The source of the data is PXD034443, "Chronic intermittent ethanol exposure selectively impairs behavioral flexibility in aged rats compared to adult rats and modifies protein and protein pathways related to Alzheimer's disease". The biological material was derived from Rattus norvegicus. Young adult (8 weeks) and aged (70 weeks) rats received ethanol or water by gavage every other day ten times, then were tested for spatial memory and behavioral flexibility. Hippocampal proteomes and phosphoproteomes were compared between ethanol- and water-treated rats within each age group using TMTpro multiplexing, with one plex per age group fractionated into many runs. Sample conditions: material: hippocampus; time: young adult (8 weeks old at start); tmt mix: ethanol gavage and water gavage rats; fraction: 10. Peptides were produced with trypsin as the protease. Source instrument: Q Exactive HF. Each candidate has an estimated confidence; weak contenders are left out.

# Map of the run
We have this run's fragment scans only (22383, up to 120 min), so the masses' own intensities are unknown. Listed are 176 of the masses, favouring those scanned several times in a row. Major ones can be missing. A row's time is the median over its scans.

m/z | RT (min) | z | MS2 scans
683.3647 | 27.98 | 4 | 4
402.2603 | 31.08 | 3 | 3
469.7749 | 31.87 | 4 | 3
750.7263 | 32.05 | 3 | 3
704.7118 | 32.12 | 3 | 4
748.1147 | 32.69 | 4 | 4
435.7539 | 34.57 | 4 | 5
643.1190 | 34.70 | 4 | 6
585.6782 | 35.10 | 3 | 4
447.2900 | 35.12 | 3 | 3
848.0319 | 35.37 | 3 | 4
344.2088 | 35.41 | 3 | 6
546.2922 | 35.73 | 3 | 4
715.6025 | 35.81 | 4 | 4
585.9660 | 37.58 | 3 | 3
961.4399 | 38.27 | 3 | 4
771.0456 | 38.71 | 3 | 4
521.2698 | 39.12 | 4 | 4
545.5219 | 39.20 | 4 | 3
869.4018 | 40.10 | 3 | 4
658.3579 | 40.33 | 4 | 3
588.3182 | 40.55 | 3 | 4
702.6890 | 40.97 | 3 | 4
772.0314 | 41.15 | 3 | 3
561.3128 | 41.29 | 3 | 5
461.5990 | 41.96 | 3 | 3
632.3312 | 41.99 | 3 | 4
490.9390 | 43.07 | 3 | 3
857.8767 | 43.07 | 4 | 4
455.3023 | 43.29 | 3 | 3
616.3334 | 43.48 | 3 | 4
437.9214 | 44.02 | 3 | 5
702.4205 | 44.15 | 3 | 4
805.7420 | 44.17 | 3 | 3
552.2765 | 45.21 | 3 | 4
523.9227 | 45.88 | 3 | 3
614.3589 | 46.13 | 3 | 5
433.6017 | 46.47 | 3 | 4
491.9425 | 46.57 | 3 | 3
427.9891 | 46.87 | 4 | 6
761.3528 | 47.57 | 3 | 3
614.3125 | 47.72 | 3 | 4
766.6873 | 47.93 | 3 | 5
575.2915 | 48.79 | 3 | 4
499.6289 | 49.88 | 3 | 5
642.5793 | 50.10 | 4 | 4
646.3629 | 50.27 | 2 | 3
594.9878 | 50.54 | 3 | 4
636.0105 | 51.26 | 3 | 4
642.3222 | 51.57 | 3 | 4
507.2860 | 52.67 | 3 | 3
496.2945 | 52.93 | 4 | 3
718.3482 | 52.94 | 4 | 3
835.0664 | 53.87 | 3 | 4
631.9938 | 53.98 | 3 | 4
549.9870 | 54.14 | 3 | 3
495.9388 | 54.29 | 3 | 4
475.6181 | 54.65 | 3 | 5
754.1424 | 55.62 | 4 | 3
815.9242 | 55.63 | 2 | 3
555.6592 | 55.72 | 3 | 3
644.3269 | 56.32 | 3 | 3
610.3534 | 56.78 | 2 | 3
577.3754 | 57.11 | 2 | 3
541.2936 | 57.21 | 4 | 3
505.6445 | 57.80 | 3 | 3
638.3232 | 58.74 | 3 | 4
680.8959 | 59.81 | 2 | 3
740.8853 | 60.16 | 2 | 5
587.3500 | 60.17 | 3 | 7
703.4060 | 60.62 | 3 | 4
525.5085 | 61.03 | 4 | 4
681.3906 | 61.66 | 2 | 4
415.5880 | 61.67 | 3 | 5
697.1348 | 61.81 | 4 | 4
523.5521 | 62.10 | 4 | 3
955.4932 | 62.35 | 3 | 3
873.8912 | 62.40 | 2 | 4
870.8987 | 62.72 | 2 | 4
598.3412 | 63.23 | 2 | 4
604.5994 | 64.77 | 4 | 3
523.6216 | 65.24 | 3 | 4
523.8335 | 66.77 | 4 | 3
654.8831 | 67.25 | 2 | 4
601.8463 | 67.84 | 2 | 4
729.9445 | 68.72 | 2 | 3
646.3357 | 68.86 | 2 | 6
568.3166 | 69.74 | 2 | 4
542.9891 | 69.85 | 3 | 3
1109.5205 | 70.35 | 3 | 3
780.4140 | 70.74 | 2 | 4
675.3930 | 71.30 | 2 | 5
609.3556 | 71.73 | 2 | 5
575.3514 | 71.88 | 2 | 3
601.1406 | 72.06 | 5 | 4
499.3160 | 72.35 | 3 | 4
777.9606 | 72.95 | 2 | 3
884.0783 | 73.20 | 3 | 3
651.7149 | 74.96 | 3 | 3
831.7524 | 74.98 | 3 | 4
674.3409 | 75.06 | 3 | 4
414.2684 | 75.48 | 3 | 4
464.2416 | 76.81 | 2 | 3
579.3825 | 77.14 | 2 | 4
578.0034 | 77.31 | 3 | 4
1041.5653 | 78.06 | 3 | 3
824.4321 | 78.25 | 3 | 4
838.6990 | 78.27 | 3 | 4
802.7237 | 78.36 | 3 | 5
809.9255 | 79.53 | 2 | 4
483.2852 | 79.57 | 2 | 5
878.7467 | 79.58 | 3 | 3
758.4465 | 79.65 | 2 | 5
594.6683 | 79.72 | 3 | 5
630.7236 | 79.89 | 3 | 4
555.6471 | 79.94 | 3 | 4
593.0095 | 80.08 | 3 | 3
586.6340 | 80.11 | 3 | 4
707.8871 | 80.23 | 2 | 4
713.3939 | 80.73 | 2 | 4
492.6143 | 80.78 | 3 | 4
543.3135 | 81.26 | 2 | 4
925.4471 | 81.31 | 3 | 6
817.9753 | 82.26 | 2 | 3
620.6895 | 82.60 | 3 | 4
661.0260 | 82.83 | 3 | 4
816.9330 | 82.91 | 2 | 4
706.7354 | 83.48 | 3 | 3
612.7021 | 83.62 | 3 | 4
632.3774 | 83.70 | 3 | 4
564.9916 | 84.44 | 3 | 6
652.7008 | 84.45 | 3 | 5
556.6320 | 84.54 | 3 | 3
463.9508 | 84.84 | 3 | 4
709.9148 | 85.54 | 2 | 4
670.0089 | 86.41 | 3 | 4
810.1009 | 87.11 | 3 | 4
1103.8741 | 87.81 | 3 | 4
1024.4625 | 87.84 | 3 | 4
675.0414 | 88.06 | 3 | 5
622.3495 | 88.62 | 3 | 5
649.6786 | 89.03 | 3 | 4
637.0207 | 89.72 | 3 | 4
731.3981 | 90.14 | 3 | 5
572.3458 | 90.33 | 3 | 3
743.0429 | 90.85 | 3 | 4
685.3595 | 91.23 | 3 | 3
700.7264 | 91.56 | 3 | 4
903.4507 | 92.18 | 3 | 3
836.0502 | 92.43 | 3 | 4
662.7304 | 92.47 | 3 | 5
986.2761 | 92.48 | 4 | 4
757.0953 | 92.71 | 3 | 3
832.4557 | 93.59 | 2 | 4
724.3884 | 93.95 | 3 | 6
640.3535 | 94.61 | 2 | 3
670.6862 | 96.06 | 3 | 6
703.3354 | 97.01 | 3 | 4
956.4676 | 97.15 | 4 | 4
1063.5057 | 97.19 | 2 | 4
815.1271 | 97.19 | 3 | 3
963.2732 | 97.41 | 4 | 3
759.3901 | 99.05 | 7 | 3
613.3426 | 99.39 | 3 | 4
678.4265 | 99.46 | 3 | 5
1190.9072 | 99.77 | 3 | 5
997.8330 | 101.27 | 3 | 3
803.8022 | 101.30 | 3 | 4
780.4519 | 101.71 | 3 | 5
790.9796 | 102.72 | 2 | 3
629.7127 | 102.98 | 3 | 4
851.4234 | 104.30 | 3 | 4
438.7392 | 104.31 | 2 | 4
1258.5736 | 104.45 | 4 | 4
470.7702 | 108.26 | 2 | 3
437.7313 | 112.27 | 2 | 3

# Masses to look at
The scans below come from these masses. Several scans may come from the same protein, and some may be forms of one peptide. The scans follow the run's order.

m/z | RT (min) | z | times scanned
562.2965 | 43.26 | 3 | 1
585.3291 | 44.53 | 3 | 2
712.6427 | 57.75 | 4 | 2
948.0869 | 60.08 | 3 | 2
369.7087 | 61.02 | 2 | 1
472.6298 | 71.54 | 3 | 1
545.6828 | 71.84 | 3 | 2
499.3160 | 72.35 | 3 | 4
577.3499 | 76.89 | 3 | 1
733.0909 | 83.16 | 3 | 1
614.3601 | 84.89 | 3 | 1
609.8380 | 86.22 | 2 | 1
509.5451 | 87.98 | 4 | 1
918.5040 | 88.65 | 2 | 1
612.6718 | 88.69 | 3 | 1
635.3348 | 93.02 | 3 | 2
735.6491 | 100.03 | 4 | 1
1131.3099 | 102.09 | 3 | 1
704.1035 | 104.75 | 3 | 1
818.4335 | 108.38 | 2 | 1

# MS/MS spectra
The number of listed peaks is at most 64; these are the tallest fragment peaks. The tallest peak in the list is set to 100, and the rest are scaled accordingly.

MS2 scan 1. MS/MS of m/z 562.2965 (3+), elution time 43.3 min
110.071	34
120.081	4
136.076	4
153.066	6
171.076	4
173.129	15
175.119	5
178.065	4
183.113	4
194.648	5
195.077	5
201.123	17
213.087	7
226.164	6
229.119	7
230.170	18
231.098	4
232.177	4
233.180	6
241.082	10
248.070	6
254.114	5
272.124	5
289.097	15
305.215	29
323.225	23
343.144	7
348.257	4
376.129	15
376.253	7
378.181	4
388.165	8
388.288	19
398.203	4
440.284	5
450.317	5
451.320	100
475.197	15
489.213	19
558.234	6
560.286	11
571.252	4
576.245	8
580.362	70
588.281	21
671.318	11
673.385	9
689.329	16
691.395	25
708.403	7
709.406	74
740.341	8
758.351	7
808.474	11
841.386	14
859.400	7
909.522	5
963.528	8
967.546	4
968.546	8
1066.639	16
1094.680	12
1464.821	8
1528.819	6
Rank 1: ISC(cam)QVTSTVEEK(tmtpro)
Match confidence: high
Protein: Anillin, actin binding protein (Anln, A0A8I6AE50)
Matched peaks:
110.071	34	none
120.081	4	none
136.076	4	none
153.066	6	none
171.076	4	none
173.129	15	a2
175.119	5	none
178.065	4	none
183.113	4	b2-H2O
194.648	5	none
195.077	5	none
201.123	17	b2
213.087	7	none
226.164	6	y1^2
229.119	7	int. VE
230.170	18	none
231.098	4	none
232.177	4	none
233.180	6	none
241.082	10	none
248.070	6	int. SC(cam)
254.114	5	none
272.124	5	none
289.097	15	int. C(cam)Q
305.215	29	cleaved tag
323.225	23	none
343.144	7	b3-H2O
348.257	4	none
376.129	15	int. SC(cam)Q
376.253	7	none
378.181	4	none
388.165	8	int. C(cam)QV
388.288	19	none
398.203	4	none
440.284	5	none
450.317	5	none
451.320	100	y1
475.197	15	int. SC(cam)QV
489.213	19	b4
558.234	6	none
560.286	11	a5
571.252	4	b5-NH3
576.245	8	none
580.362	70	y2
588.281	21	b5
671.318	11	b6-H2O
673.385	9	none
689.329	16	b6
691.395	25	y3-H2O
708.403	7	none
709.406	74	y3
740.341	8	none
758.351	7	b7-H2O
808.474	11	y4
841.386	14	none
859.400	7	b8-H2O
909.522	5	y5
963.528	8	none
967.546	4	none
968.546	8	none
1066.639	16	none
1094.680	12	none
1464.821	8	none
1528.819	6	none

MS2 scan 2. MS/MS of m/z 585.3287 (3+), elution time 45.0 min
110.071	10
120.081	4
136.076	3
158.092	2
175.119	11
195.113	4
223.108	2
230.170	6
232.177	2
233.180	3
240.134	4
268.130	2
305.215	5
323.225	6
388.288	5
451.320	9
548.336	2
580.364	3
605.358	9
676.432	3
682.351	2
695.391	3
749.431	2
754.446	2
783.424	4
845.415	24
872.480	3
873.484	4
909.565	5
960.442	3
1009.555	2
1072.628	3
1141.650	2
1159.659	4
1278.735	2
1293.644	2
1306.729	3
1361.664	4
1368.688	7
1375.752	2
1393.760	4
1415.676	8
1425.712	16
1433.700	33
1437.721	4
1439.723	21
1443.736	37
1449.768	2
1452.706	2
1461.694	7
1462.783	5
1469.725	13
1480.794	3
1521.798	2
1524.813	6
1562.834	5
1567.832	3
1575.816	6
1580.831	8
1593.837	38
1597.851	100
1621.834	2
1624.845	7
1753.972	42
Rank 1: (tmtpro)-GK(tmtpro)DYSFSSVR
Match confidence: high
Protein: Tetratricopeptide repeat protein 5 (Ttc5, Q5BK48)
Matched peaks:
110.071	10	none
120.081	4	immonium F
136.076	3	immonium Y
158.092	2	y1-NH3
175.119	11	y1
195.113	4	none
223.108	2	none
230.170	6	none
232.177	2	none
233.180	3	none
240.134	4	none
268.130	2	none
305.215	5	cleaved tag
323.225	6	none
388.288	5	none
451.320	9	none
548.336	2	none
580.364	3	none
605.358	9	none
676.432	3	none
682.351	2	y6
695.391	3	none
749.431	2	none
754.446	2	none
783.424	4	none
845.415	24	y7
872.480	3	none
873.484	4	none
909.565	5	b3
960.442	3	y8
1009.555	2	none
1072.628	3	b4
1141.650	2	b5-H2O
1159.659	4	b5
1278.735	2	a6
1293.644	2	none
1306.729	3	b6
1361.664	4	none
1368.688	7	none
1375.752	2	b7-H2O
1393.760	4	b7
1415.676	8	none
1425.712	16	none
1433.700	33	none
1437.721	4	none
1439.723	21	none
1443.736	37	none
1449.768	2	none
1452.706	2	none
1461.694	7	none
1462.783	5	b8-H2O
1469.725	13	none
1480.794	3	b8
1521.798	2	none
1524.813	6	none
1562.834	5	b9-NH3
1567.832	3	none
1575.816	6	none
1580.831	8	none
1593.837	38	none
1597.851	100	none
1621.834	2	none
1624.845	7	none
1753.972	42	precursor

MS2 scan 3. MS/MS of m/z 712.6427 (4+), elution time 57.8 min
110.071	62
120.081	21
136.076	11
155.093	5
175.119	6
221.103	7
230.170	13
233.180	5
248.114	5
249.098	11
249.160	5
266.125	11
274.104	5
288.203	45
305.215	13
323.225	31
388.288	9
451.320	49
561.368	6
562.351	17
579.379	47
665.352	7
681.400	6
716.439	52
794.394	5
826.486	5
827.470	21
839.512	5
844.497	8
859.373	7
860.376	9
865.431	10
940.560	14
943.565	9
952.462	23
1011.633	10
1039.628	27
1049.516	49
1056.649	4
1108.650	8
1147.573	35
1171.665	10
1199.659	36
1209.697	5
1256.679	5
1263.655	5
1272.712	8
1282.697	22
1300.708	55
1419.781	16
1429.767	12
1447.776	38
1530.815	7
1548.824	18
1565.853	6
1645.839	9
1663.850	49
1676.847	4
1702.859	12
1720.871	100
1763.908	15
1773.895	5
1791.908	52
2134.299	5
Rank 1: no confident match

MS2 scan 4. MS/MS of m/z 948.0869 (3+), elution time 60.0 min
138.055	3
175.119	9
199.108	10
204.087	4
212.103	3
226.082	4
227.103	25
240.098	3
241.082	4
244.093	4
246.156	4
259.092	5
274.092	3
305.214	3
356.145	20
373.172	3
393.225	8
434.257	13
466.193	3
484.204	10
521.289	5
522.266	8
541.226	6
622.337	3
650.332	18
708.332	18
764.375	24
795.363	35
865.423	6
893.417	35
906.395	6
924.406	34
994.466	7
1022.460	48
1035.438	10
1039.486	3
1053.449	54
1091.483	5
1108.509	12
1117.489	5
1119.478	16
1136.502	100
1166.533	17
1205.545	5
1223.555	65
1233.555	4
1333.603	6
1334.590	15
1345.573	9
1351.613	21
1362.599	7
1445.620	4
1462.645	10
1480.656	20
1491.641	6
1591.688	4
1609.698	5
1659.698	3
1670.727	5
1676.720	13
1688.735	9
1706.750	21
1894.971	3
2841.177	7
Rank 1: (tmtpro)-ESENEENPEEQGLEESGEEFAR
Match confidence: high
Protein: Family with sequence similarity 114, member A1 (Fam114a1, A0A8I5ZXD6)
Matched peaks:
138.055	3	none
175.119	9	y1
199.108	10	int. PE-CO
204.087	4	none
212.103	3	int. NP
226.082	4	int. EN-H2O
227.103	25	int. PE
240.098	3	none
241.082	4	int. EE-H2O
244.093	4	int. EN
246.156	4	y2
259.092	5	int. EE
274.092	3	none
305.214	3	cleaved tag
356.145	20	int. PEE
373.172	3	none
393.225	8	y3
434.257	13	b1
466.193	3	none
484.204	10	int. PEEQ
521.289	5	b2
522.266	8	y4
541.226	6	int. PEEQG
622.337	3	a3
650.332	18	b3
708.332	18	y6
764.375	24	b4
795.363	35	y7
865.423	6	a5
893.417	35	b5
906.395	6	y8-H2O
924.406	34	y8
994.466	7	a6
1022.460	48	b6
1035.438	10	y9-H2O
1039.486	3	none
1053.449	54	y9
1091.483	5	none
1108.509	12	a7
1117.489	5	none
1119.478	16	b7-NH3
1136.502	100	b7
1166.533	17	y10
1205.545	5	y11-H2O
1223.555	65	y11
1233.555	4	b8
1333.603	6	y12-H2O
1334.590	15	y12-NH3
1345.573	9	b9-NH3
1351.613	21	y12
1362.599	7	b9
1445.620	4	none
1462.645	10	y13-H2O
1480.656	20	y13
1491.641	6	b10
1591.688	4	y14-H2O
1609.698	5	y14
1659.698	3	b12-NH3
1670.727	5	none
1676.720	13	b12
1688.735	9	y15-H2O
1706.750	21	y15
1894.971	3	none
2841.177	7	none

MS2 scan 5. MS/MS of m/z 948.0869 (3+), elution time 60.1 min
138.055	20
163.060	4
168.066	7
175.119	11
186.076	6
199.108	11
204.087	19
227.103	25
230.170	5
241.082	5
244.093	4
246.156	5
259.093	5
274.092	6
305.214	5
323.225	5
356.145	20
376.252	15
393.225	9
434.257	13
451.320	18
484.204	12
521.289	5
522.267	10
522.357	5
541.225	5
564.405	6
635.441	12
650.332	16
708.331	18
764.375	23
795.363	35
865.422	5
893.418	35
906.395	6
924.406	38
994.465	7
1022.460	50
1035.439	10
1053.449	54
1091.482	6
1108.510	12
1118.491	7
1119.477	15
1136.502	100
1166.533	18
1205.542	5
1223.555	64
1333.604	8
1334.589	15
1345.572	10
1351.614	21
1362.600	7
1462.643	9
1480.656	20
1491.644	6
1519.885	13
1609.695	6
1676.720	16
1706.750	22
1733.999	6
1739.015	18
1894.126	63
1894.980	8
Same precursor as scan 4 and at about the same time. The peaks in common include that scan's y8, y9, y10, y11, y12, y13, y14 and y15.
Rank 1: (tmtpro)-ESENEENPEEQGLEESGEEFAR
Match confidence: high
Protein: Family with sequence similarity 114, member A1 (Fam114a1, A0A8I5ZXD6)
Matched peaks:
138.055	20	none
163.060	4	none
168.066	7	none
175.119	11	y1
186.076	6	none
199.108	11	int. PE-CO
204.087	19	none
227.103	25	int. PE
230.170	5	none
241.082	5	int. EE-H2O
244.093	4	int. EN
246.156	5	y2
259.093	5	int. EE
274.092	6	none
305.214	5	cleaved tag
323.225	5	none
356.145	20	int. PEE
376.252	15	none
393.225	9	y3
434.257	13	b1
451.320	18	none
484.204	12	int. PEEQ
521.289	5	b2
522.267	10	y4
522.357	5	none
541.225	5	int. PEEQG
564.405	6	none
635.441	12	none
650.332	16	b3
708.331	18	y6
764.375	23	b4
795.363	35	y7
865.422	5	a5
893.418	35	b5
906.395	6	y8-H2O
924.406	38	y8
994.465	7	a6
1022.460	50	b6
1035.439	10	y9-H2O
1053.449	54	y9
1091.482	6	none
1108.510	12	a7
1118.491	7	b7-H2O
1119.477	15	b7-NH3
1136.502	100	b7
1166.533	18	y10
1205.542	5	y11-H2O
1223.555	64	y11
1333.604	8	y12-H2O
1334.589	15	y12-NH3
1345.572	10	b9-NH3
1351.614	21	y12
1362.600	7	b9
1462.643	9	y13-H2O
1480.656	20	y13
1491.644	6	b10
1519.885	13	none
1609.695	6	y14
1676.720	16	b12
1706.750	22	y15
1733.999	6	none
1739.015	18	none
1894.126	63	none
1894.980	8	none

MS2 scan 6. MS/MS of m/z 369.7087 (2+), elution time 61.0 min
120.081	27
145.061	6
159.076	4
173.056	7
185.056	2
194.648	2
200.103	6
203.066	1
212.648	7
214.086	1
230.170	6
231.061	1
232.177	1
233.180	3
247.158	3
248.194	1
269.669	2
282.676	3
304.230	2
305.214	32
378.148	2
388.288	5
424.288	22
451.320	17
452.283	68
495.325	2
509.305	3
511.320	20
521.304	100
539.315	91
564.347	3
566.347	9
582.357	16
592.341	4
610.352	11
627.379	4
Rank 1: unknown

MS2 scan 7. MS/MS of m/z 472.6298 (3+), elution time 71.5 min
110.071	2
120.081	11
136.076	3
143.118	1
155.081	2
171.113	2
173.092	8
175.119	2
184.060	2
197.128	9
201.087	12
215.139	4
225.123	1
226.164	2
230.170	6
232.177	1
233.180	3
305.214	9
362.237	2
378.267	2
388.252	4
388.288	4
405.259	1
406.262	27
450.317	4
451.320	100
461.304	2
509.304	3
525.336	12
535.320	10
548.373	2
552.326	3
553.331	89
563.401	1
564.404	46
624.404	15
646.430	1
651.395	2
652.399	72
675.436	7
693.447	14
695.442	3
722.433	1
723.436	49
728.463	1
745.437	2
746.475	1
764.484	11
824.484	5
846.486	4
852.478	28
Rank 1: (tmtpro)-FTVAELK(tmtpro)
Match confidence: medium
Also possible: (tmtpro)-TFVAELK(tmtpro) - very low
The peaks leave doubt about the order of one residue pair.
Protein: Splicing factor 3b, subunit 2 (Predicted), isoform CRA_a (Sf3b2, A6HZ38), if the peptide is right
Matched peaks for the leading candidate:
110.071	2	none
120.081	11	immonium F
136.076	3	none
143.118	1	int. VA-CO
155.081	2	none
171.113	2	int. VA
173.092	8	int. AE-CO
175.119	2	none
184.060	2	none
197.128	9	none
201.087	12	int. AE
215.139	4	none
225.123	1	none
226.164	2	y1^2
230.170	6	none
232.177	1	none
233.180	3	none
305.214	9	cleaved tag
362.237	2	none
378.267	2	none
388.252	4	none
388.288	4	none
405.259	1	none
406.262	27	none
450.317	4	none
451.320	100	y1
461.304	2	none
509.304	3	none
525.336	12	a2
535.320	10	b2-H2O
548.373	2	none
552.326	3	none
553.331	89	b2
563.401	1	none
564.404	46	y2
624.404	15	a3
646.430	1	none
651.395	2	none
652.399	72	b3
675.436	7	y3-H2O
693.447	14	y3
695.442	3	a4
722.433	1	none
723.436	49	b4
728.463	1	none
745.437	2	none
746.475	1	y4-H2O
764.484	11	y4
824.484	5	a5
846.486	4	none
852.478	28	b5

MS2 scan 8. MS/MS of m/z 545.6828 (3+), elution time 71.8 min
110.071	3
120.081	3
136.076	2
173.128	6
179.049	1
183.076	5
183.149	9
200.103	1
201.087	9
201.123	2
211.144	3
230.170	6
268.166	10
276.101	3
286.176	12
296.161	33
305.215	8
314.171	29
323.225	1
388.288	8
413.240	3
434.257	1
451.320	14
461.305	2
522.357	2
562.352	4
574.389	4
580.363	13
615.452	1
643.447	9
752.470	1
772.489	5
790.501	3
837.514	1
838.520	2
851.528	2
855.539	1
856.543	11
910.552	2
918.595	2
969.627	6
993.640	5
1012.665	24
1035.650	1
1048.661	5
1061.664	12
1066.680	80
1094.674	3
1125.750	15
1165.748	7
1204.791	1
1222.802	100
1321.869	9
Rank 1: (ac)-ASIVPLK(tmtpro)EK(tmtpro)
Match confidence: high
Protein: ATP synthase F(0) complex subunit f, mitochondrial (Atp5mf, D3ZAF6)
Matched peaks:
110.071	3	none
120.081	3	none
136.076	2	none
173.128	6	int. SI-CO
179.049	1	none
183.076	5	b2-H2O
183.149	9	int. PL-CO
200.103	1	none
201.087	9	b2
201.123	2	int. SI
211.144	3	int. PL
230.170	6	none
268.166	10	none
276.101	3	none
286.176	12	a3
296.161	33	b3-H2O
305.215	8	cleaved tag
314.171	29	b3
323.225	1	none
388.288	8	none
413.240	3	b4
434.257	1	none
451.320	14	y1
461.305	2	none
522.357	2	none
562.352	4	y2-H2O
574.389	4	none
580.363	13	y2
615.452	1	none
643.447	9	int. PLK(tmtpro)
752.470	1	none
772.489	5	int. PLK(tmtpro)E
790.501	3	none
837.514	1	none
838.520	2	none
851.528	2	none
855.539	1	none
856.543	11	none
910.552	2	none
918.595	2	none
969.627	6	none
993.640	5	none
1012.665	24	y3
1035.650	1	none
1048.661	5	none
1061.664	12	none
1066.680	80	none
1094.674	3	none
1125.750	15	y4
1165.748	7	none
1204.791	1	y5-H2O
1222.802	100	y5
1321.869	9	y6

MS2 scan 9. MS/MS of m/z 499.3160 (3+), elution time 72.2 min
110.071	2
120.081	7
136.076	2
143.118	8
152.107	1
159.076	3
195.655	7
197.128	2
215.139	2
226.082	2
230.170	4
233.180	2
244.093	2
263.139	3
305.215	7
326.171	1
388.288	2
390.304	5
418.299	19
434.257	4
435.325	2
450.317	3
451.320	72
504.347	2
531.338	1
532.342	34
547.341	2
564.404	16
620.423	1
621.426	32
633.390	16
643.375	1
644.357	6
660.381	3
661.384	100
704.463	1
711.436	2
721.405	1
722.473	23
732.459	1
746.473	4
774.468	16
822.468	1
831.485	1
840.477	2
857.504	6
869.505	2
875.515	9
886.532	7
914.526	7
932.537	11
Rank 1: (tmtpro)-INELTGIK(tmtpro)
Match confidence: high
Protein: 26S proteasome regulatory subunit 7 (Psmc2, Q63347)
Matched peaks:
110.071	2	none
120.081	7	none
136.076	2	none
143.118	8	none
152.107	1	none
159.076	3	int. TG
195.655	7	none
197.128	2	int. LT-H2O
215.139	2	int. LT
226.082	2	int. NE-H2O
230.170	4	none
233.180	2	none
244.093	2	int. NE
263.139	3	none
305.215	7	cleaved tag
326.171	1	none
388.288	2	none
390.304	5	a1
418.299	19	b1
434.257	4	none
435.325	2	none
450.317	3	none
451.320	72	y1
504.347	2	a2
531.338	1	none
532.342	34	b2
547.341	2	none
564.404	16	y2
620.423	1	none
621.426	32	y3
633.390	16	a3
643.375	1	b3-H2O
644.357	6	b3-NH3
660.381	3	none
661.384	100	b3
704.463	1	y4-H2O
711.436	2	none
721.405	1	none
722.473	23	y4
732.459	1	none
746.473	4	a4
774.468	16	b4
822.468	1	none
831.485	1	none
840.477	2	none
857.504	6	b5-H2O
869.505	2	none
875.515	9	b5
886.532	7	none
914.526	7	b6-H2O
932.537	11	b6

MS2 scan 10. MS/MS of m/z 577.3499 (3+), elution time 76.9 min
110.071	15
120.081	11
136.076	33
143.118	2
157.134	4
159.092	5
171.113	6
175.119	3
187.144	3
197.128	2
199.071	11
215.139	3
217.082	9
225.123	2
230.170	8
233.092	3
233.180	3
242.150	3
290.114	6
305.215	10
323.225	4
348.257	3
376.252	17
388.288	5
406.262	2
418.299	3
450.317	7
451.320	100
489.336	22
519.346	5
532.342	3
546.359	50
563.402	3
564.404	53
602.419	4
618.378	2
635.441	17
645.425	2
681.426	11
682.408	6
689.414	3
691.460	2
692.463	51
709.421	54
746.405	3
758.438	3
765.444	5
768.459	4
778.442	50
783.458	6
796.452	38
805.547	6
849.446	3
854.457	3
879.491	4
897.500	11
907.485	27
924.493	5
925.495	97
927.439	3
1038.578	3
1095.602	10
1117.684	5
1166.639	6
Rank 1: (tmtpro)-ALGYSELGAIK(tmtpro)
Match confidence: high
Protein: Sodium channel protein type 3 subunit alpha (Scn3a, P08104) (or a close relative)
Matched peaks:
110.071	15	none
120.081	11	none
136.076	33	immonium Y
143.118	2	int. LG-CO
157.134	4	none
159.092	5	none
171.113	6	int. LG
175.119	3	none
187.144	3	none
197.128	2	none
199.071	11	int. SE-H2O
215.139	3	none
217.082	9	int. SE
225.123	2	none
230.170	8	none
233.092	3	none
233.180	3	none
242.150	3	int. LGA
290.114	6	none
305.215	10	cleaved tag
323.225	4	none
348.257	3	a1
376.252	17	b1
388.288	5	none
406.262	2	none
418.299	3	none
450.317	7	none
451.320	100	y1
489.336	22	b2
519.346	5	none
532.342	3	none
546.359	50	b3
563.402	3	none
564.404	53	y2
602.419	4	none
618.378	2	none
635.441	17	y3
645.425	2	none
681.426	11	a4
682.408	6	none
689.414	3	none
691.460	2	none
692.463	51	y4
709.421	54	b4
746.405	3	none
758.438	3	none
765.444	5	none
768.459	4	a5
778.442	50	b5-H2O
783.458	6	none
796.452	38	b5
805.547	6	y5
849.446	3	none
854.457	3	none
879.491	4	none
897.500	11	a6
907.485	27	b6-H2O
924.493	5	none
925.495	97	b6
927.439	3	none
1038.578	3	b7
1095.602	10	b8
1117.684	5	none
1166.639	6	b9

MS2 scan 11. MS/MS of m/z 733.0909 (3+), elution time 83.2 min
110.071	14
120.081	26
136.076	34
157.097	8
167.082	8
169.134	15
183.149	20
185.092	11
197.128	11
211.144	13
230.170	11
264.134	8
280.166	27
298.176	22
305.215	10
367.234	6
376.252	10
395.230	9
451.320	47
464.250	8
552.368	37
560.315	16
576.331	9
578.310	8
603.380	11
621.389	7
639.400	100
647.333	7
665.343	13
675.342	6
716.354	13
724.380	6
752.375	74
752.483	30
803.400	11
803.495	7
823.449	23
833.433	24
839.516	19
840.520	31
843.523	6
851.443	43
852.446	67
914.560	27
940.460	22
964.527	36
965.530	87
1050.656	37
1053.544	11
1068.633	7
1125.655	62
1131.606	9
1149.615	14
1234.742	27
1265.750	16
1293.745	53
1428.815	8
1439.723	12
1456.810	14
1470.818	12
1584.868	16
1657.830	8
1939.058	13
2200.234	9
Rank 1: (tmtpro)-ADSSSVLPSPLSISTK(tmtpro)
Match confidence: high
Protein: TBC1 domain family member 9B (Tbc1d9b, F1LRL4)
Matched peaks:
110.071	14	none
120.081	26	none
136.076	34	none
157.097	8	none
167.082	8	none
169.134	15	none
183.149	20	none
185.092	11	none
197.128	11	none
211.144	13	none
230.170	11	none
264.134	8	none
280.166	27	int. LPS-H2O
298.176	22	int. LPS
305.215	10	cleaved tag
367.234	6	none
376.252	10	b1
395.230	9	int. LPSP
451.320	47	y1
464.250	8	none
552.368	37	y2
560.315	16	none
576.331	9	none
578.310	8	b3
603.380	11	none
621.389	7	y3-H2O
639.400	100	y3
647.333	7	b4-H2O
665.343	13	b4
675.342	6	none
716.354	13	none
724.380	6	a5
752.375	74	b5
752.483	30	y4
803.400	11	none
803.495	7	none
823.449	23	a6
833.433	24	b6-H2O
839.516	19	y5
840.520	31	none
843.523	6	none
851.443	43	b6
852.446	67	none
914.560	27	none
940.460	22	none
964.527	36	b7
965.530	87	none
1050.656	37	none
1053.544	11	none
1068.633	7	none
1125.655	62	none
1131.606	9	none
1149.615	14	none
1234.742	27	none
1265.750	16	none
1293.745	53	none
1428.815	8	none
1439.723	12	none
1456.810	14	none
1470.818	12	none
1584.868	16	none
1657.830	8	none
1939.058	13	none
2200.234	9	none

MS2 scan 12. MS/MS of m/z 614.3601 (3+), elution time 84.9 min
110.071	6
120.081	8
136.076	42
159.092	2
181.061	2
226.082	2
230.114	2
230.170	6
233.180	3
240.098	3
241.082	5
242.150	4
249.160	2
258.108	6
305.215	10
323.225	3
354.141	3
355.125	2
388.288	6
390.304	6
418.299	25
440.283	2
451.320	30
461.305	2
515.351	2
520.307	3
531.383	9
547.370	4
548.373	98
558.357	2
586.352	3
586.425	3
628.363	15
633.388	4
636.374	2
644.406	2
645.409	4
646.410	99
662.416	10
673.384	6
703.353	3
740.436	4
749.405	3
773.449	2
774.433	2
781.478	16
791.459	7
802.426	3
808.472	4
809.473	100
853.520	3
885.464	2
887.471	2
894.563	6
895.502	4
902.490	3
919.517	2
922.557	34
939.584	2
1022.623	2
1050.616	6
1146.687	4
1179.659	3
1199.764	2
Rank 1: (tmtpro)-LLDYLQENPK(tmtpro)
Match confidence: high
Protein: B-cell lymphoma/leukemia 10 (Bcl10, Q9QYN5)
Matched peaks:
110.071	6	none
120.081	8	none
136.076	42	immonium Y
159.092	2	none
181.061	2	none
226.082	2	none
230.114	2	int. QE-CO
230.170	6	none
233.180	3	none
240.098	3	int. QE-H2O
241.082	5	none
242.150	4	int. LQ
249.160	2	none
258.108	6	int. QE
305.215	10	cleaved tag
323.225	3	none
354.141	3	none
355.125	2	none
388.288	6	none
390.304	6	a1
418.299	25	b1
440.283	2	none
451.320	30	y1
461.305	2	none
515.351	2	none
520.307	3	none
531.383	9	b2
547.370	4	none
548.373	98	y2
558.357	2	none
586.352	3	none
586.425	3	none
628.363	15	none
633.388	4	none
636.374	2	none
644.406	2	y3-H2O
645.409	4	none
646.410	99	b3
662.416	10	y3
673.384	6	none
703.353	3	none
740.436	4	none
749.405	3	none
773.449	2	y4-H2O
774.433	2	y4-NH3
781.478	16	a4
791.459	7	y4
802.426	3	none
808.472	4	none
809.473	100	b4
853.520	3	none
885.464	2	none
887.471	2	none
894.563	6	a5
895.502	4	none
902.490	3	y5-NH3
919.517	2	y5
922.557	34	b5
939.584	2	none
1022.623	2	a6
1050.616	6	b6
1146.687	4	none
1179.659	3	b7
1199.764	2	none

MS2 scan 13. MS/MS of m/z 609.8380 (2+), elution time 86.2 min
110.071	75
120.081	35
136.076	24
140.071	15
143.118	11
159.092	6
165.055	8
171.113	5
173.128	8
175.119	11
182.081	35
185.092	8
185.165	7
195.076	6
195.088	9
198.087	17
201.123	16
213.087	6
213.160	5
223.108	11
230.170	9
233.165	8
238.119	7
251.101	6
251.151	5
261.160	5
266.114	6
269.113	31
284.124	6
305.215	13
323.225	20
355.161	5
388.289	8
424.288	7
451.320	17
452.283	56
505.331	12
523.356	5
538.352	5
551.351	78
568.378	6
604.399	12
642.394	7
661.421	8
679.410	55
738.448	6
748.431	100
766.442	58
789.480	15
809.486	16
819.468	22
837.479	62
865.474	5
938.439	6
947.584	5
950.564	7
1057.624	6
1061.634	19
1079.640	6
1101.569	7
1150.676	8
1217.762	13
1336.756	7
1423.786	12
Rank 1: (tmtpro)-FVQSALSY
Match confidence: high
Protein: BMP/retinoic acid-inducible neural-specific protein 1 (Brinp1, Q925T8)
Matched peaks:
110.071	75	none
120.081	35	immonium F
136.076	24	immonium Y
140.071	15	none
143.118	11	none
159.092	6	none
165.055	8	none
171.113	5	none
173.128	8	int. LS-CO
175.119	11	none
182.081	35	y1
185.092	8	none
185.165	7	none
195.076	6	none
195.088	9	none
198.087	17	none
201.123	16	int. LS
213.087	6	none
213.160	5	none
223.108	11	none
230.170	9	none
233.165	8	none
238.119	7	none
251.101	6	y2-H2O
251.151	5	none
261.160	5	none
266.114	6	none
269.113	31	y2
284.124	6	none
305.215	13	cleaved tag
323.225	20	none
355.161	5	none
388.289	8	none
424.288	7	a1
451.320	17	none
452.283	56	b1
505.331	12	none
523.356	5	a2
538.352	5	none
551.351	78	b2
568.378	6	none
604.399	12	none
642.394	7	none
661.421	8	none
679.410	55	b3
738.448	6	a4
748.431	100	b4-H2O
766.442	58	b4
789.480	15	none
809.486	16	a5
819.468	22	b5-H2O
837.479	62	b5
865.474	5	none
938.439	6	none
947.584	5	none
950.564	7	b6
1057.624	6	none
1061.634	19	none
1079.640	6	none
1101.569	7	none
1150.676	8	none
1217.762	13	none
1336.756	7	none
1423.786	12	none

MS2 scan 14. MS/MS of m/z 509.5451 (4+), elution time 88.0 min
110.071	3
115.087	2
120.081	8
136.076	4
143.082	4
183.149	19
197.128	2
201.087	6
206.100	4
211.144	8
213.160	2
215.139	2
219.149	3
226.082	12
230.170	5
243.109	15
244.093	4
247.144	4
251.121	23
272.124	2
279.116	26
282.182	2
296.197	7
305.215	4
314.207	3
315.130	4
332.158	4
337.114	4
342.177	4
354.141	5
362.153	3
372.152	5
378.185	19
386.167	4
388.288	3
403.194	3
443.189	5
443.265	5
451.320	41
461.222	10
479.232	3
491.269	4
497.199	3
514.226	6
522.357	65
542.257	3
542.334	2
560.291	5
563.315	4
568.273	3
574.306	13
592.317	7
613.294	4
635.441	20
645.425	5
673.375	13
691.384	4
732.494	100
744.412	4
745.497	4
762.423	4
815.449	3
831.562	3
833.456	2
Rank 1: MFVLTVAAENQVPLAK(tmtpro)
Match confidence: high
Protein: Cadherin-2 (Cdh2, Q9Z1Y3)
Matched peaks:
110.071	3	none
115.087	2	int. AA-CO
120.081	8	immonium F
136.076	4	none
143.082	4	int. AA
183.149	19	int. PL-CO
197.128	2	int. VP
201.087	6	int. AE
206.100	4	none
211.144	8	int. PL
213.160	2	int. VL
215.139	2	int. LT
219.149	3	int. FV-CO
226.082	12	int. EN-H2O
230.170	5	none
243.109	15	int. NQ
244.093	4	int. EN
247.144	4	int. FV
251.121	23	a2
272.124	2	int. AAE
279.116	26	b2
282.182	2	int. PLA
296.197	7	int. VLT-H2O
305.215	4	cleaved tag
314.207	3	int. VLT
315.130	4	int. AEN
332.158	4	none
337.114	4	none
342.177	4	int. NQV
354.141	5	int. ENQ-H2O
362.153	3	none
372.152	5	int. ENQ
378.185	19	b3
386.167	4	int. AAEN
388.288	3	none
403.194	3	none
443.189	5	int. AENQ
443.265	5	none
451.320	41	y1
461.222	10	none
479.232	3	none
491.269	4	b4
497.199	3	none
514.226	6	none
522.357	65	y2
542.257	3	none
542.334	2	none
560.291	5	none
563.315	4	none
568.273	3	none
574.306	13	b5-H2O
592.317	7	b5
613.294	4	none
635.441	20	y3
645.425	5	none
673.375	13	b6-H2O
691.384	4	b6
732.494	100	y4
744.412	4	b7-H2O
745.497	4	none
762.423	4	b7
815.449	3	b8-H2O
831.562	3	y5
833.456	2	b8

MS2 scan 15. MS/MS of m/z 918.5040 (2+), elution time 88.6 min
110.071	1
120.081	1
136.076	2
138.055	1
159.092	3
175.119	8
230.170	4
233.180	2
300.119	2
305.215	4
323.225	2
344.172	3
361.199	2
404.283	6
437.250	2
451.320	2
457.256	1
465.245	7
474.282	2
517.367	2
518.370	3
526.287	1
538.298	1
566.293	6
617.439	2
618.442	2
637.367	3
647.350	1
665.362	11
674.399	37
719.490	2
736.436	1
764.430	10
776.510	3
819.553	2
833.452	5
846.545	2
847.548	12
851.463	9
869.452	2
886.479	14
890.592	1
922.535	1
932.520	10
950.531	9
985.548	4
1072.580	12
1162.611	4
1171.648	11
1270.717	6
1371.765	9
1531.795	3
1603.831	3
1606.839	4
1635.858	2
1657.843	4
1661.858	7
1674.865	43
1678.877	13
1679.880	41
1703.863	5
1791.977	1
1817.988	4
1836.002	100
Rank 1: (tmtpro)-C(cam)TVVSVPDSLLWR
Match confidence: high
Protein: Potassium channel tetramerization domain containing 12 (Kctd12, A0A8I5Y7I2)
Matched peaks:
110.071	1	none
120.081	1	none
136.076	2	none
138.055	1	none
159.092	3	immonium W
175.119	8	y1
230.170	4	none
233.180	2	none
300.119	2	int. PDS
305.215	4	cleaved tag
323.225	2	none
344.172	3	y2-NH3
361.199	2	y2
404.283	6	none
437.250	2	a1
451.320	2	none
457.256	1	y3-NH3
465.245	7	b1
474.282	2	y3
517.367	2	none
518.370	3	none
526.287	1	int. PDSLL
538.298	1	a2
566.293	6	b2
617.439	2	none
618.442	2	none
637.367	3	a3
647.350	1	b3-H2O
665.362	11	b3
674.399	37	y5
719.490	2	none
736.436	1	a4
764.430	10	b4
776.510	3	none
819.553	2	none
833.452	5	b5-H2O
846.545	2	none
847.548	12	none
851.463	9	b5
869.452	2	y7-NH3
886.479	14	y7
890.592	1	none
922.535	1	a6
932.520	10	b6-H2O
950.531	9	b6
985.548	4	y8
1072.580	12	y9
1162.611	4	b8
1171.648	11	y10
1270.717	6	y11
1371.765	9	y12
1531.795	3	none
1603.831	3	none
1606.839	4	none
1635.858	2	none
1657.843	4	none
1661.858	7	none
1674.865	43	none
1678.877	13	none
1679.880	41	none
1703.863	5	none
1791.977	1	none
1817.988	4	none
1836.002	100	precursor

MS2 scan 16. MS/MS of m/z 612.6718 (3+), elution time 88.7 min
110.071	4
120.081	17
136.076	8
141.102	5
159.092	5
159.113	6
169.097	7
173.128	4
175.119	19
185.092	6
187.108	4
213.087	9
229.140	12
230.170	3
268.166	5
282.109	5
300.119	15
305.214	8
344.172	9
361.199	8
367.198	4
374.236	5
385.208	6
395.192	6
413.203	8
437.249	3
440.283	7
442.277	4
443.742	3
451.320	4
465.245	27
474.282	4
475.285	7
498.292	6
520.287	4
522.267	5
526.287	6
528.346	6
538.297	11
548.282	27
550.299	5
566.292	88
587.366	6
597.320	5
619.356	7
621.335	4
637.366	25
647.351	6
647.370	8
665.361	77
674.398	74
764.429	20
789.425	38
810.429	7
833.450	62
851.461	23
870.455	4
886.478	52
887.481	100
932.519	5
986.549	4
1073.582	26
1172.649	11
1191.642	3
The same neutral mass as scan 15, in a different charge state and at about the same time. Recurring here: scan 15's b3, b4, b5, y1, y2, y3, y5 and y7.
Rank 1: (tmtpro)-C(cam)TVVSVPDSLLWR
Match confidence: high
Protein: Potassium channel tetramerization domain containing 12 (Kctd12, A0A8I5Y7I2)
Matched peaks:
110.071	4	none
120.081	17	none
136.076	8	none
141.102	5	none
159.092	5	immonium W
159.113	6	int. VS-CO
169.097	7	int. VS-H2O
173.128	4	none
175.119	19	y1
185.092	6	int. PD-CO
187.108	4	int. VS
213.087	9	int. PD
229.140	12	none
230.170	3	none
268.166	5	none
282.109	5	int. PDS-H2O
300.119	15	int. PDS
305.214	8	cleaved tag
344.172	9	y2-NH3
361.199	8	y2
367.198	4	none
374.236	5	none
385.208	6	none
395.192	6	none
413.203	8	int. PDSL
437.249	3	a1
440.283	7	none
442.277	4	none
443.742	3	y7^2
451.320	4	none
465.245	27	b1
474.282	4	y3
475.285	7	none
498.292	6	none
520.287	4	none
522.267	5	none
526.287	6	int. PDSLL
528.346	6	none
538.297	11	a2
548.282	27	b2-H2O
550.299	5	none
566.292	88	b2
587.366	6	y4
597.320	5	none
619.356	7	none
621.335	4	none
637.366	25	a3
647.351	6	b3-H2O
647.370	8	none
665.361	77	b3
674.398	74	y5
764.429	20	b4
789.425	38	y6
810.429	7	none
833.450	62	b5-H2O
851.461	23	b5
870.455	4	none
886.478	52	y7
887.481	100	none
932.519	5	b6-H2O
986.549	4	none
1073.582	26	none
1172.649	11	none
1191.642	3	none

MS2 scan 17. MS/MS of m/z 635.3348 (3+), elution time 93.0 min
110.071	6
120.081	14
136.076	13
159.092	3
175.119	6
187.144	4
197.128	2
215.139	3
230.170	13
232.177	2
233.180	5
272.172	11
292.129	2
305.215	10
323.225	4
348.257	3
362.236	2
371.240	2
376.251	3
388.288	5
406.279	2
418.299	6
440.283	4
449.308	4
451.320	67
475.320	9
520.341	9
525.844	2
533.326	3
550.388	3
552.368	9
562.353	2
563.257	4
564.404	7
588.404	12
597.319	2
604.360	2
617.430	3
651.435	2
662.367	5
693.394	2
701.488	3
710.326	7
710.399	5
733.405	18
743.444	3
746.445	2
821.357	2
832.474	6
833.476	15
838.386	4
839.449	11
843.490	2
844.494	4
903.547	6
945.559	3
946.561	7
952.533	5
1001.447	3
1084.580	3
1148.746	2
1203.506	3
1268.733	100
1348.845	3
Rank 1: (tmtpro)-GLLLSDYQFSWDR
Match confidence: high
Protein: Probable arginine--tRNA ligase, mitochondrial (Rars2, B0BNA3)
Matched peaks:
110.071	6	none
120.081	14	immonium F
136.076	13	immonium Y
159.092	3	immonium W
175.119	6	y1
187.144	4	none
197.128	2	none
215.139	3	none
230.170	13	none
232.177	2	none
233.180	5	none
272.172	11	none
292.129	2	none
305.215	10	cleaved tag
323.225	4	none
348.257	3	none
362.236	2	b1
371.240	2	none
376.251	3	none
388.288	5	none
406.279	2	none
418.299	6	none
440.283	4	none
449.308	4	none
451.320	67	none
475.320	9	b2
520.341	9	none
525.844	2	none
533.326	3	none
550.388	3	none
552.368	9	none
562.353	2	none
563.257	4	y4
564.404	7	none
588.404	12	b3
597.319	2	none
604.360	2	none
617.430	3	none
651.435	2	none
662.367	5	none
693.394	2	none
701.488	3	b4
710.326	7	y5
710.399	5	none
733.405	18	none
743.444	3	none
746.445	2	none
821.357	2	y6-NH3
832.474	6	none
833.476	15	none
838.386	4	y6
839.449	11	none
843.490	2	none
844.494	4	none
903.547	6	b6
945.559	3	none
946.561	7	none
952.533	5	none
1001.447	3	y7
1084.580	3	none
1148.746	2	none
1203.506	3	y9
1268.733	100	none
1348.845	3	none

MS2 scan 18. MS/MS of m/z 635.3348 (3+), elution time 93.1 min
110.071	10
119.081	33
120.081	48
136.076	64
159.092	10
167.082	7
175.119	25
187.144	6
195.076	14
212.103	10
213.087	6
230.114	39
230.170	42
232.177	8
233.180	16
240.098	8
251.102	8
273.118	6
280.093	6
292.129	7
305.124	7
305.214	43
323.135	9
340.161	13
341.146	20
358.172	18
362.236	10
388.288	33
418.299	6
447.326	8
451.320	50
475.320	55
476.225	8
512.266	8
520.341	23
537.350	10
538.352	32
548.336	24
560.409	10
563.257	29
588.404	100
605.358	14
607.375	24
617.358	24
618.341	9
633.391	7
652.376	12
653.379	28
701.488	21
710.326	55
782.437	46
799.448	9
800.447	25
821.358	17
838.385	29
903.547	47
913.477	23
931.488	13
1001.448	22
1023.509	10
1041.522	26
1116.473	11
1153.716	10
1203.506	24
The same precursor as scan 17 and at about the same time. Recurring here: that scan's b4, b6, y1, y4, y5, y6, y7 and y9.
Rank 1: (tmtpro)-GLLLSDYQFSWDR
Match confidence: high
Protein: Probable arginine--tRNA ligase, mitochondrial (Rars2, B0BNA3)
Matched peaks:
110.071	10	none
119.081	33	none
120.081	48	immonium F
136.076	64	immonium Y
159.092	10	immonium W
167.082	7	none
175.119	25	y1
187.144	6	none
195.076	14	none
212.103	10	none
213.087	6	none
230.114	39	none
230.170	42	none
232.177	8	none
233.180	16	none
240.098	8	none
251.102	8	none
273.118	6	y2-NH3
280.093	6	none
292.129	7	int. YQ
305.124	7	none
305.214	43	cleaved tag
323.135	9	none
340.161	13	none
341.146	20	none
358.172	18	none
362.236	10	b1
388.288	33	none
418.299	6	none
447.326	8	a2
451.320	50	none
475.320	55	b2
476.225	8	y3
512.266	8	none
520.341	23	none
537.350	10	none
538.352	32	none
548.336	24	none
560.409	10	a3
563.257	29	y4
588.404	100	b3
605.358	14	none
607.375	24	none
617.358	24	none
618.341	9	none
633.391	7	none
652.376	12	none
653.379	28	none
701.488	21	b4
710.326	55	y5
782.437	46	none
799.448	9	none
800.447	25	none
821.358	17	y6-NH3
838.385	29	y6
903.547	47	b6
913.477	23	none
931.488	13	none
1001.448	22	y7
1023.509	10	none
1041.522	26	none
1116.473	11	y8
1153.716	10	none
1203.506	24	y9

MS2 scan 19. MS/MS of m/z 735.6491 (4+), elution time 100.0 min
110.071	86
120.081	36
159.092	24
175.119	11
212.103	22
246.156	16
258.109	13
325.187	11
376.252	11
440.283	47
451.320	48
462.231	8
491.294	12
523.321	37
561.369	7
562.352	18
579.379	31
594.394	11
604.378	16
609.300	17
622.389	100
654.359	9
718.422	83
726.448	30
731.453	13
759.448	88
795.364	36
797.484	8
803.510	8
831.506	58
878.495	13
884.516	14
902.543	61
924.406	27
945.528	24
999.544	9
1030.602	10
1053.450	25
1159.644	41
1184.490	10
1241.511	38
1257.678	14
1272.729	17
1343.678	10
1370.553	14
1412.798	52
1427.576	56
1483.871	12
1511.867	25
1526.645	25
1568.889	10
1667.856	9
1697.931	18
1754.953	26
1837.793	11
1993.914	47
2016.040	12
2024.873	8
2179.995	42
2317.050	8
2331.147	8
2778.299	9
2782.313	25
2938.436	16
Rank 1: (tmtpro)-WLNLAQELPNITNEDSAFQK(tmtpro)
Match confidence: high
Protein: Regulator of microtubule dynamics protein 3 (Rmdn3, Q66H15)
Matched peaks:
110.071	86	none
120.081	36	immonium F
159.092	24	immonium W
175.119	11	none
212.103	22	none
246.156	16	none
258.109	13	none
325.187	11	int. LPN
376.252	11	none
440.283	47	none
451.320	48	y1
462.231	8	none
491.294	12	b1
523.321	37	none
561.369	7	y2-H2O
562.352	18	y2-NH3
579.379	31	y2
594.394	11	none
604.378	16	b2
609.300	17	none
622.389	100	none
654.359	9	none
718.422	83	b3
726.448	30	y3
731.453	13	none
759.448	88	none
795.364	36	none
797.484	8	y4
803.510	8	a4
831.506	58	b4
878.495	13	none
884.516	14	y5
902.543	61	b5
924.406	27	none
945.528	24	none
999.544	9	y6
1030.602	10	b6
1053.450	25	none
1159.644	41	b7
1184.490	10	none
1241.511	38	none
1257.678	14	none
1272.729	17	b8
1343.678	10	y9
1370.553	14	none
1412.798	52	none
1427.576	56	none
1483.871	12	none
1511.867	25	none
1526.645	25	none
1568.889	10	none
1667.856	9	y12
1697.931	18	none
1754.953	26	none
1837.793	11	none
1993.914	47	none
2016.040	12	none
2024.873	8	none
2179.995	42	none
2317.050	8	none
2331.147	8	none
2778.299	9	none
2782.313	25	none
2938.436	16	none

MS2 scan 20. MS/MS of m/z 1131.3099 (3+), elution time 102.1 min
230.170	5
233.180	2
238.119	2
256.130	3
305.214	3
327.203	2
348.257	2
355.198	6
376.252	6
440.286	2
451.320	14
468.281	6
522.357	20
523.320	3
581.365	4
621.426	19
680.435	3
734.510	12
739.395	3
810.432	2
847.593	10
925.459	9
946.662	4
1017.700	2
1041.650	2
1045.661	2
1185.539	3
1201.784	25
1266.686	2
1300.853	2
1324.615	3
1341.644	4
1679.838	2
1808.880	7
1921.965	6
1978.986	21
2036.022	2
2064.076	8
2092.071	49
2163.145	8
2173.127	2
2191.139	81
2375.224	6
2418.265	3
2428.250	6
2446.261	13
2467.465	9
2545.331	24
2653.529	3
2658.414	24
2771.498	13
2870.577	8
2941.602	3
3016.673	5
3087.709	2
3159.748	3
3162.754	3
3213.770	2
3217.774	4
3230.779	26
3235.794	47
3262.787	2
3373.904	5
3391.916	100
Rank 1: (tmtpro)-AFSEADMERPLQELGLVPSAVLIVAK(tmtpro)
Match confidence: high
Protein: UBX domain-containing protein 1 (Ubxn1, Q499N6)
Matched peaks:
230.170	5	none
233.180	2	none
238.119	2	int. PSA-H2O
256.130	3	int. PSA
305.214	3	cleaved tag
327.203	2	none
348.257	2	a1
355.198	6	int. VPSA
376.252	6	b1
440.286	2	none
451.320	14	y1
468.281	6	int. PSAVL
522.357	20	y2
523.320	3	b2
581.365	4	int. PSAVLI
621.426	19	y3
680.435	3	none
734.510	12	y4
739.395	3	b4
810.432	2	b5
847.593	10	y5
925.459	9	b6
946.662	4	y6
1017.700	2	y7
1041.650	2	none
1045.661	2	none
1185.539	3	b8
1201.784	25	y9
1266.686	2	none
1300.853	2	y10
1324.615	3	b9-NH3
1341.644	4	b9
1679.838	2	b12
1808.880	7	b13
1921.965	6	b14
1978.986	21	b15
2036.022	2	none
2064.076	8	a16
2092.071	49	b16
2163.145	8	a17
2173.127	2	b17-H2O
2191.139	81	b17
2375.224	6	b19
2418.265	3	a20
2428.250	6	b20-H2O
2446.261	13	b20
2467.465	9	y20
2545.331	24	b21
2653.529	3	y22
2658.414	24	b22
2771.498	13	b23
2870.577	8	b24
2941.602	3	b25
3016.673	5	y25
3087.709	2	none
3159.748	3	none
3162.754	3	none
3213.770	2	none
3217.774	4	none
3230.779	26	none
3235.794	47	none
3262.787	2	none
3373.904	5	none
3391.916	100	precursor

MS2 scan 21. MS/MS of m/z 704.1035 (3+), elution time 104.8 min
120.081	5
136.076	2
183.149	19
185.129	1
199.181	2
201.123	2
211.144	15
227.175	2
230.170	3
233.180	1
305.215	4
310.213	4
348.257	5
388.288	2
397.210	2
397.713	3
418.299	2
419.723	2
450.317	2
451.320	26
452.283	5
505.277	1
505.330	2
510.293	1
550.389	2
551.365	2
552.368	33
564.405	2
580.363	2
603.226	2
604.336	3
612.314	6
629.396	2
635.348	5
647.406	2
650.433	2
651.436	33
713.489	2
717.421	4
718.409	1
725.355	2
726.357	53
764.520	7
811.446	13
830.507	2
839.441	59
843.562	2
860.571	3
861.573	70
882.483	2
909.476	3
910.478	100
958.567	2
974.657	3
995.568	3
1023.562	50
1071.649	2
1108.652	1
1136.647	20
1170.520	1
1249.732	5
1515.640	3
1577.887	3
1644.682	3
Rank 1: (tmtpro)-FC(cam)NLALLLPIVTK(tmtpro)
Match confidence: high
Protein: Regulator of microtubule dynamics protein 2 (Rmdn2, Q498D5)
Matched peaks:
120.081	5	immonium F
136.076	2	none
183.149	19	int. LP-CO
185.129	1	int. LA
199.181	2	int. LL-CO
201.123	2	int. VT
211.144	15	int. LP
227.175	2	int. LL
230.170	3	none
233.180	1	none
305.215	4	cleaved tag
310.213	4	int. PIV
348.257	5	none
388.288	2	none
397.210	2	none
397.713	3	none
418.299	2	none
419.723	2	none
450.317	2	none
451.320	26	y1
452.283	5	b1
505.277	1	none
505.330	2	none
510.293	1	none
550.389	2	none
551.365	2	none
552.368	33	y2
564.405	2	none
580.363	2	none
603.226	2	none
604.336	3	none
612.314	6	b2
629.396	2	none
635.348	5	none
647.406	2	none
650.433	2	none
651.436	33	y3
713.489	2	none
717.421	4	none
718.409	1	none
725.355	2	none
726.357	53	b3
764.520	7	y4
811.446	13	a4
830.507	2	none
839.441	59	b4
843.562	2	y5-H2O
860.571	3	none
861.573	70	y5
882.483	2	a5
909.476	3	none
910.478	100	b5
958.567	2	none
974.657	3	y6
995.568	3	a6
1023.562	50	b6
1071.649	2	none
1108.652	1	a7
1136.647	20	b7
1170.520	1	none
1249.732	5	b8
1515.640	3	none
1577.887	3	none
1644.682	3	none

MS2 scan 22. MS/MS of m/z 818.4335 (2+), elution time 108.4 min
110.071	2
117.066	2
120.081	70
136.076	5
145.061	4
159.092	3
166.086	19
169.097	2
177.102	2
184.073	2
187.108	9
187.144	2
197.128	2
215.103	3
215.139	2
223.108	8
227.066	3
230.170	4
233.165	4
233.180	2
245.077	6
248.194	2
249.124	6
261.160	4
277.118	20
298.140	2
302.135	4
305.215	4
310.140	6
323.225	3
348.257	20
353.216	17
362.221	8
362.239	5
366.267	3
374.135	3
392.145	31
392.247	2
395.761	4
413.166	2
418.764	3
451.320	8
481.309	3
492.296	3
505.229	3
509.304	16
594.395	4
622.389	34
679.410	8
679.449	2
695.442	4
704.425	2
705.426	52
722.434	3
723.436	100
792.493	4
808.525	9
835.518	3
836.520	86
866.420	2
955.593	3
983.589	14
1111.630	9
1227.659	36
Rank 1: (tmtpro)-GFLTIFEDVSGF
Match confidence: high
Protein: Anillin, actin binding protein (Anln, A0A8I6AE50)
Matched peaks:
110.071	2	none
117.066	2	int. SG-CO
120.081	70	immonium F
136.076	5	none
145.061	4	int. SG
159.092	3	none
166.086	19	y1
169.097	2	int. VS-H2O
177.102	2	none
184.073	2	none
187.108	9	int. VS
187.144	2	int. LT-CO
197.128	2	int. LT-H2O
215.103	3	int. DV
215.139	2	int. LT
223.108	8	y2
227.066	3	int. ED-H2O
230.170	4	none
233.165	4	int. FL-CO
233.180	2	none
245.077	6	int. ED
248.194	2	none
249.124	6	int. FE-CO
261.160	4	int. FL
277.118	20	int. FE
298.140	2	none
302.135	4	int. DVS
305.215	4	cleaved tag
310.140	6	y3
323.225	3	none
348.257	20	none
353.216	17	none
362.221	8	none
362.239	5	b1
366.267	3	none
374.135	3	int. FED-H2O
392.145	31	int. FED
392.247	2	none
395.761	4	none
413.166	2	none
418.764	3	none
451.320	8	none
481.309	3	a2
492.296	3	none
505.229	3	int. IFED
509.304	16	b2
594.395	4	a3
622.389	34	b3
679.410	8	none
679.449	2	none
695.442	4	a4
704.425	2	none
705.426	52	b4-H2O
722.434	3	none
723.436	100	b4
792.493	4	none
808.525	9	a5
835.518	3	none
836.520	86	b5
866.420	2	none
955.593	3	a6
983.589	14	b6
1111.630	9	none
1227.659	36	b8

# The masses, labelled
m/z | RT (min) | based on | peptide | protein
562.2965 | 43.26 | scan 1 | ISC(cam)QVTSTVEEK(tmtpro) | Anln
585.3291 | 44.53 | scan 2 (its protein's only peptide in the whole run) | (tmtpro)-GK(tmtpro)DYSFSSVR | Ttc5 (rests on one peptide)
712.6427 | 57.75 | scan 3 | unknown | -
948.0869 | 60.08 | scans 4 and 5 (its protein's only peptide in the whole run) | (tmtpro)-ESENEENPEEQGLEESGEEFAR | Fam114a1 (rests on one peptide)
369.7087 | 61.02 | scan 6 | unknown | -
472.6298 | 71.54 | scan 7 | (tmtpro)-FTVAELK(tmtpro) (uncertain) | Sf3b2, if the peptide is right
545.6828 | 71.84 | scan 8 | (ac)-ASIVPLK(tmtpro)EK(tmtpro) | Atp5mf
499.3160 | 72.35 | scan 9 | (tmtpro)-INELTGIK(tmtpro) | Psmc2
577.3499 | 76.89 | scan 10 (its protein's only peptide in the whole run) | (tmtpro)-ALGYSELGAIK(tmtpro) | Scn3a (or a close relative) (rests on one peptide)
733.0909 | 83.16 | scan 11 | (tmtpro)-ADSSSVLPSPLSISTK(tmtpro) | Tbc1d9b
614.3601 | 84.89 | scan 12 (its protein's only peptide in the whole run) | (tmtpro)-LLDYLQENPK(tmtpro) | Bcl10 (rests on one peptide)
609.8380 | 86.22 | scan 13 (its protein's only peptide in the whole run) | (tmtpro)-FVQSALSY | Brinp1 (rests on one peptide)
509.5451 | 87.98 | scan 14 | MFVLTVAAENQVPLAK(tmtpro) | Cdh2
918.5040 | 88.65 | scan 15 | (tmtpro)-C(cam)TVVSVPDSLLWR | Kctd12
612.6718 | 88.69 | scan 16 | (tmtpro)-C(cam)TVVSVPDSLLWR | Kctd12
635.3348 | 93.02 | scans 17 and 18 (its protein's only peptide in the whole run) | (tmtpro)-GLLLSDYQFSWDR | Rars2 (rests on one peptide)
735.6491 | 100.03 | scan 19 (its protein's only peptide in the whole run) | (tmtpro)-WLNLAQELPNITNEDSAFQK(tmtpro) | Rmdn3 (rests on one peptide)
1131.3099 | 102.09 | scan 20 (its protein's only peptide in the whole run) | (tmtpro)-AFSEADMERPLQELGLVPSAVLIVAK(tmtpro) | Ubxn1 (rests on one peptide)
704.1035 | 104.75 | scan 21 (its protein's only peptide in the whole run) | (tmtpro)-FC(cam)NLALLLPIVTK(tmtpro) | Rmdn2 (rests on one peptide)
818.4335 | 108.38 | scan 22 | (tmtpro)-GFLTIFEDVSGF | Anln

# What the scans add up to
- Scans 1 and 22: 2 peptides of Anillin, actin binding protein (Anln, A0A8I6AE50). These scans cover residues 986-1009 of its 1134 residues.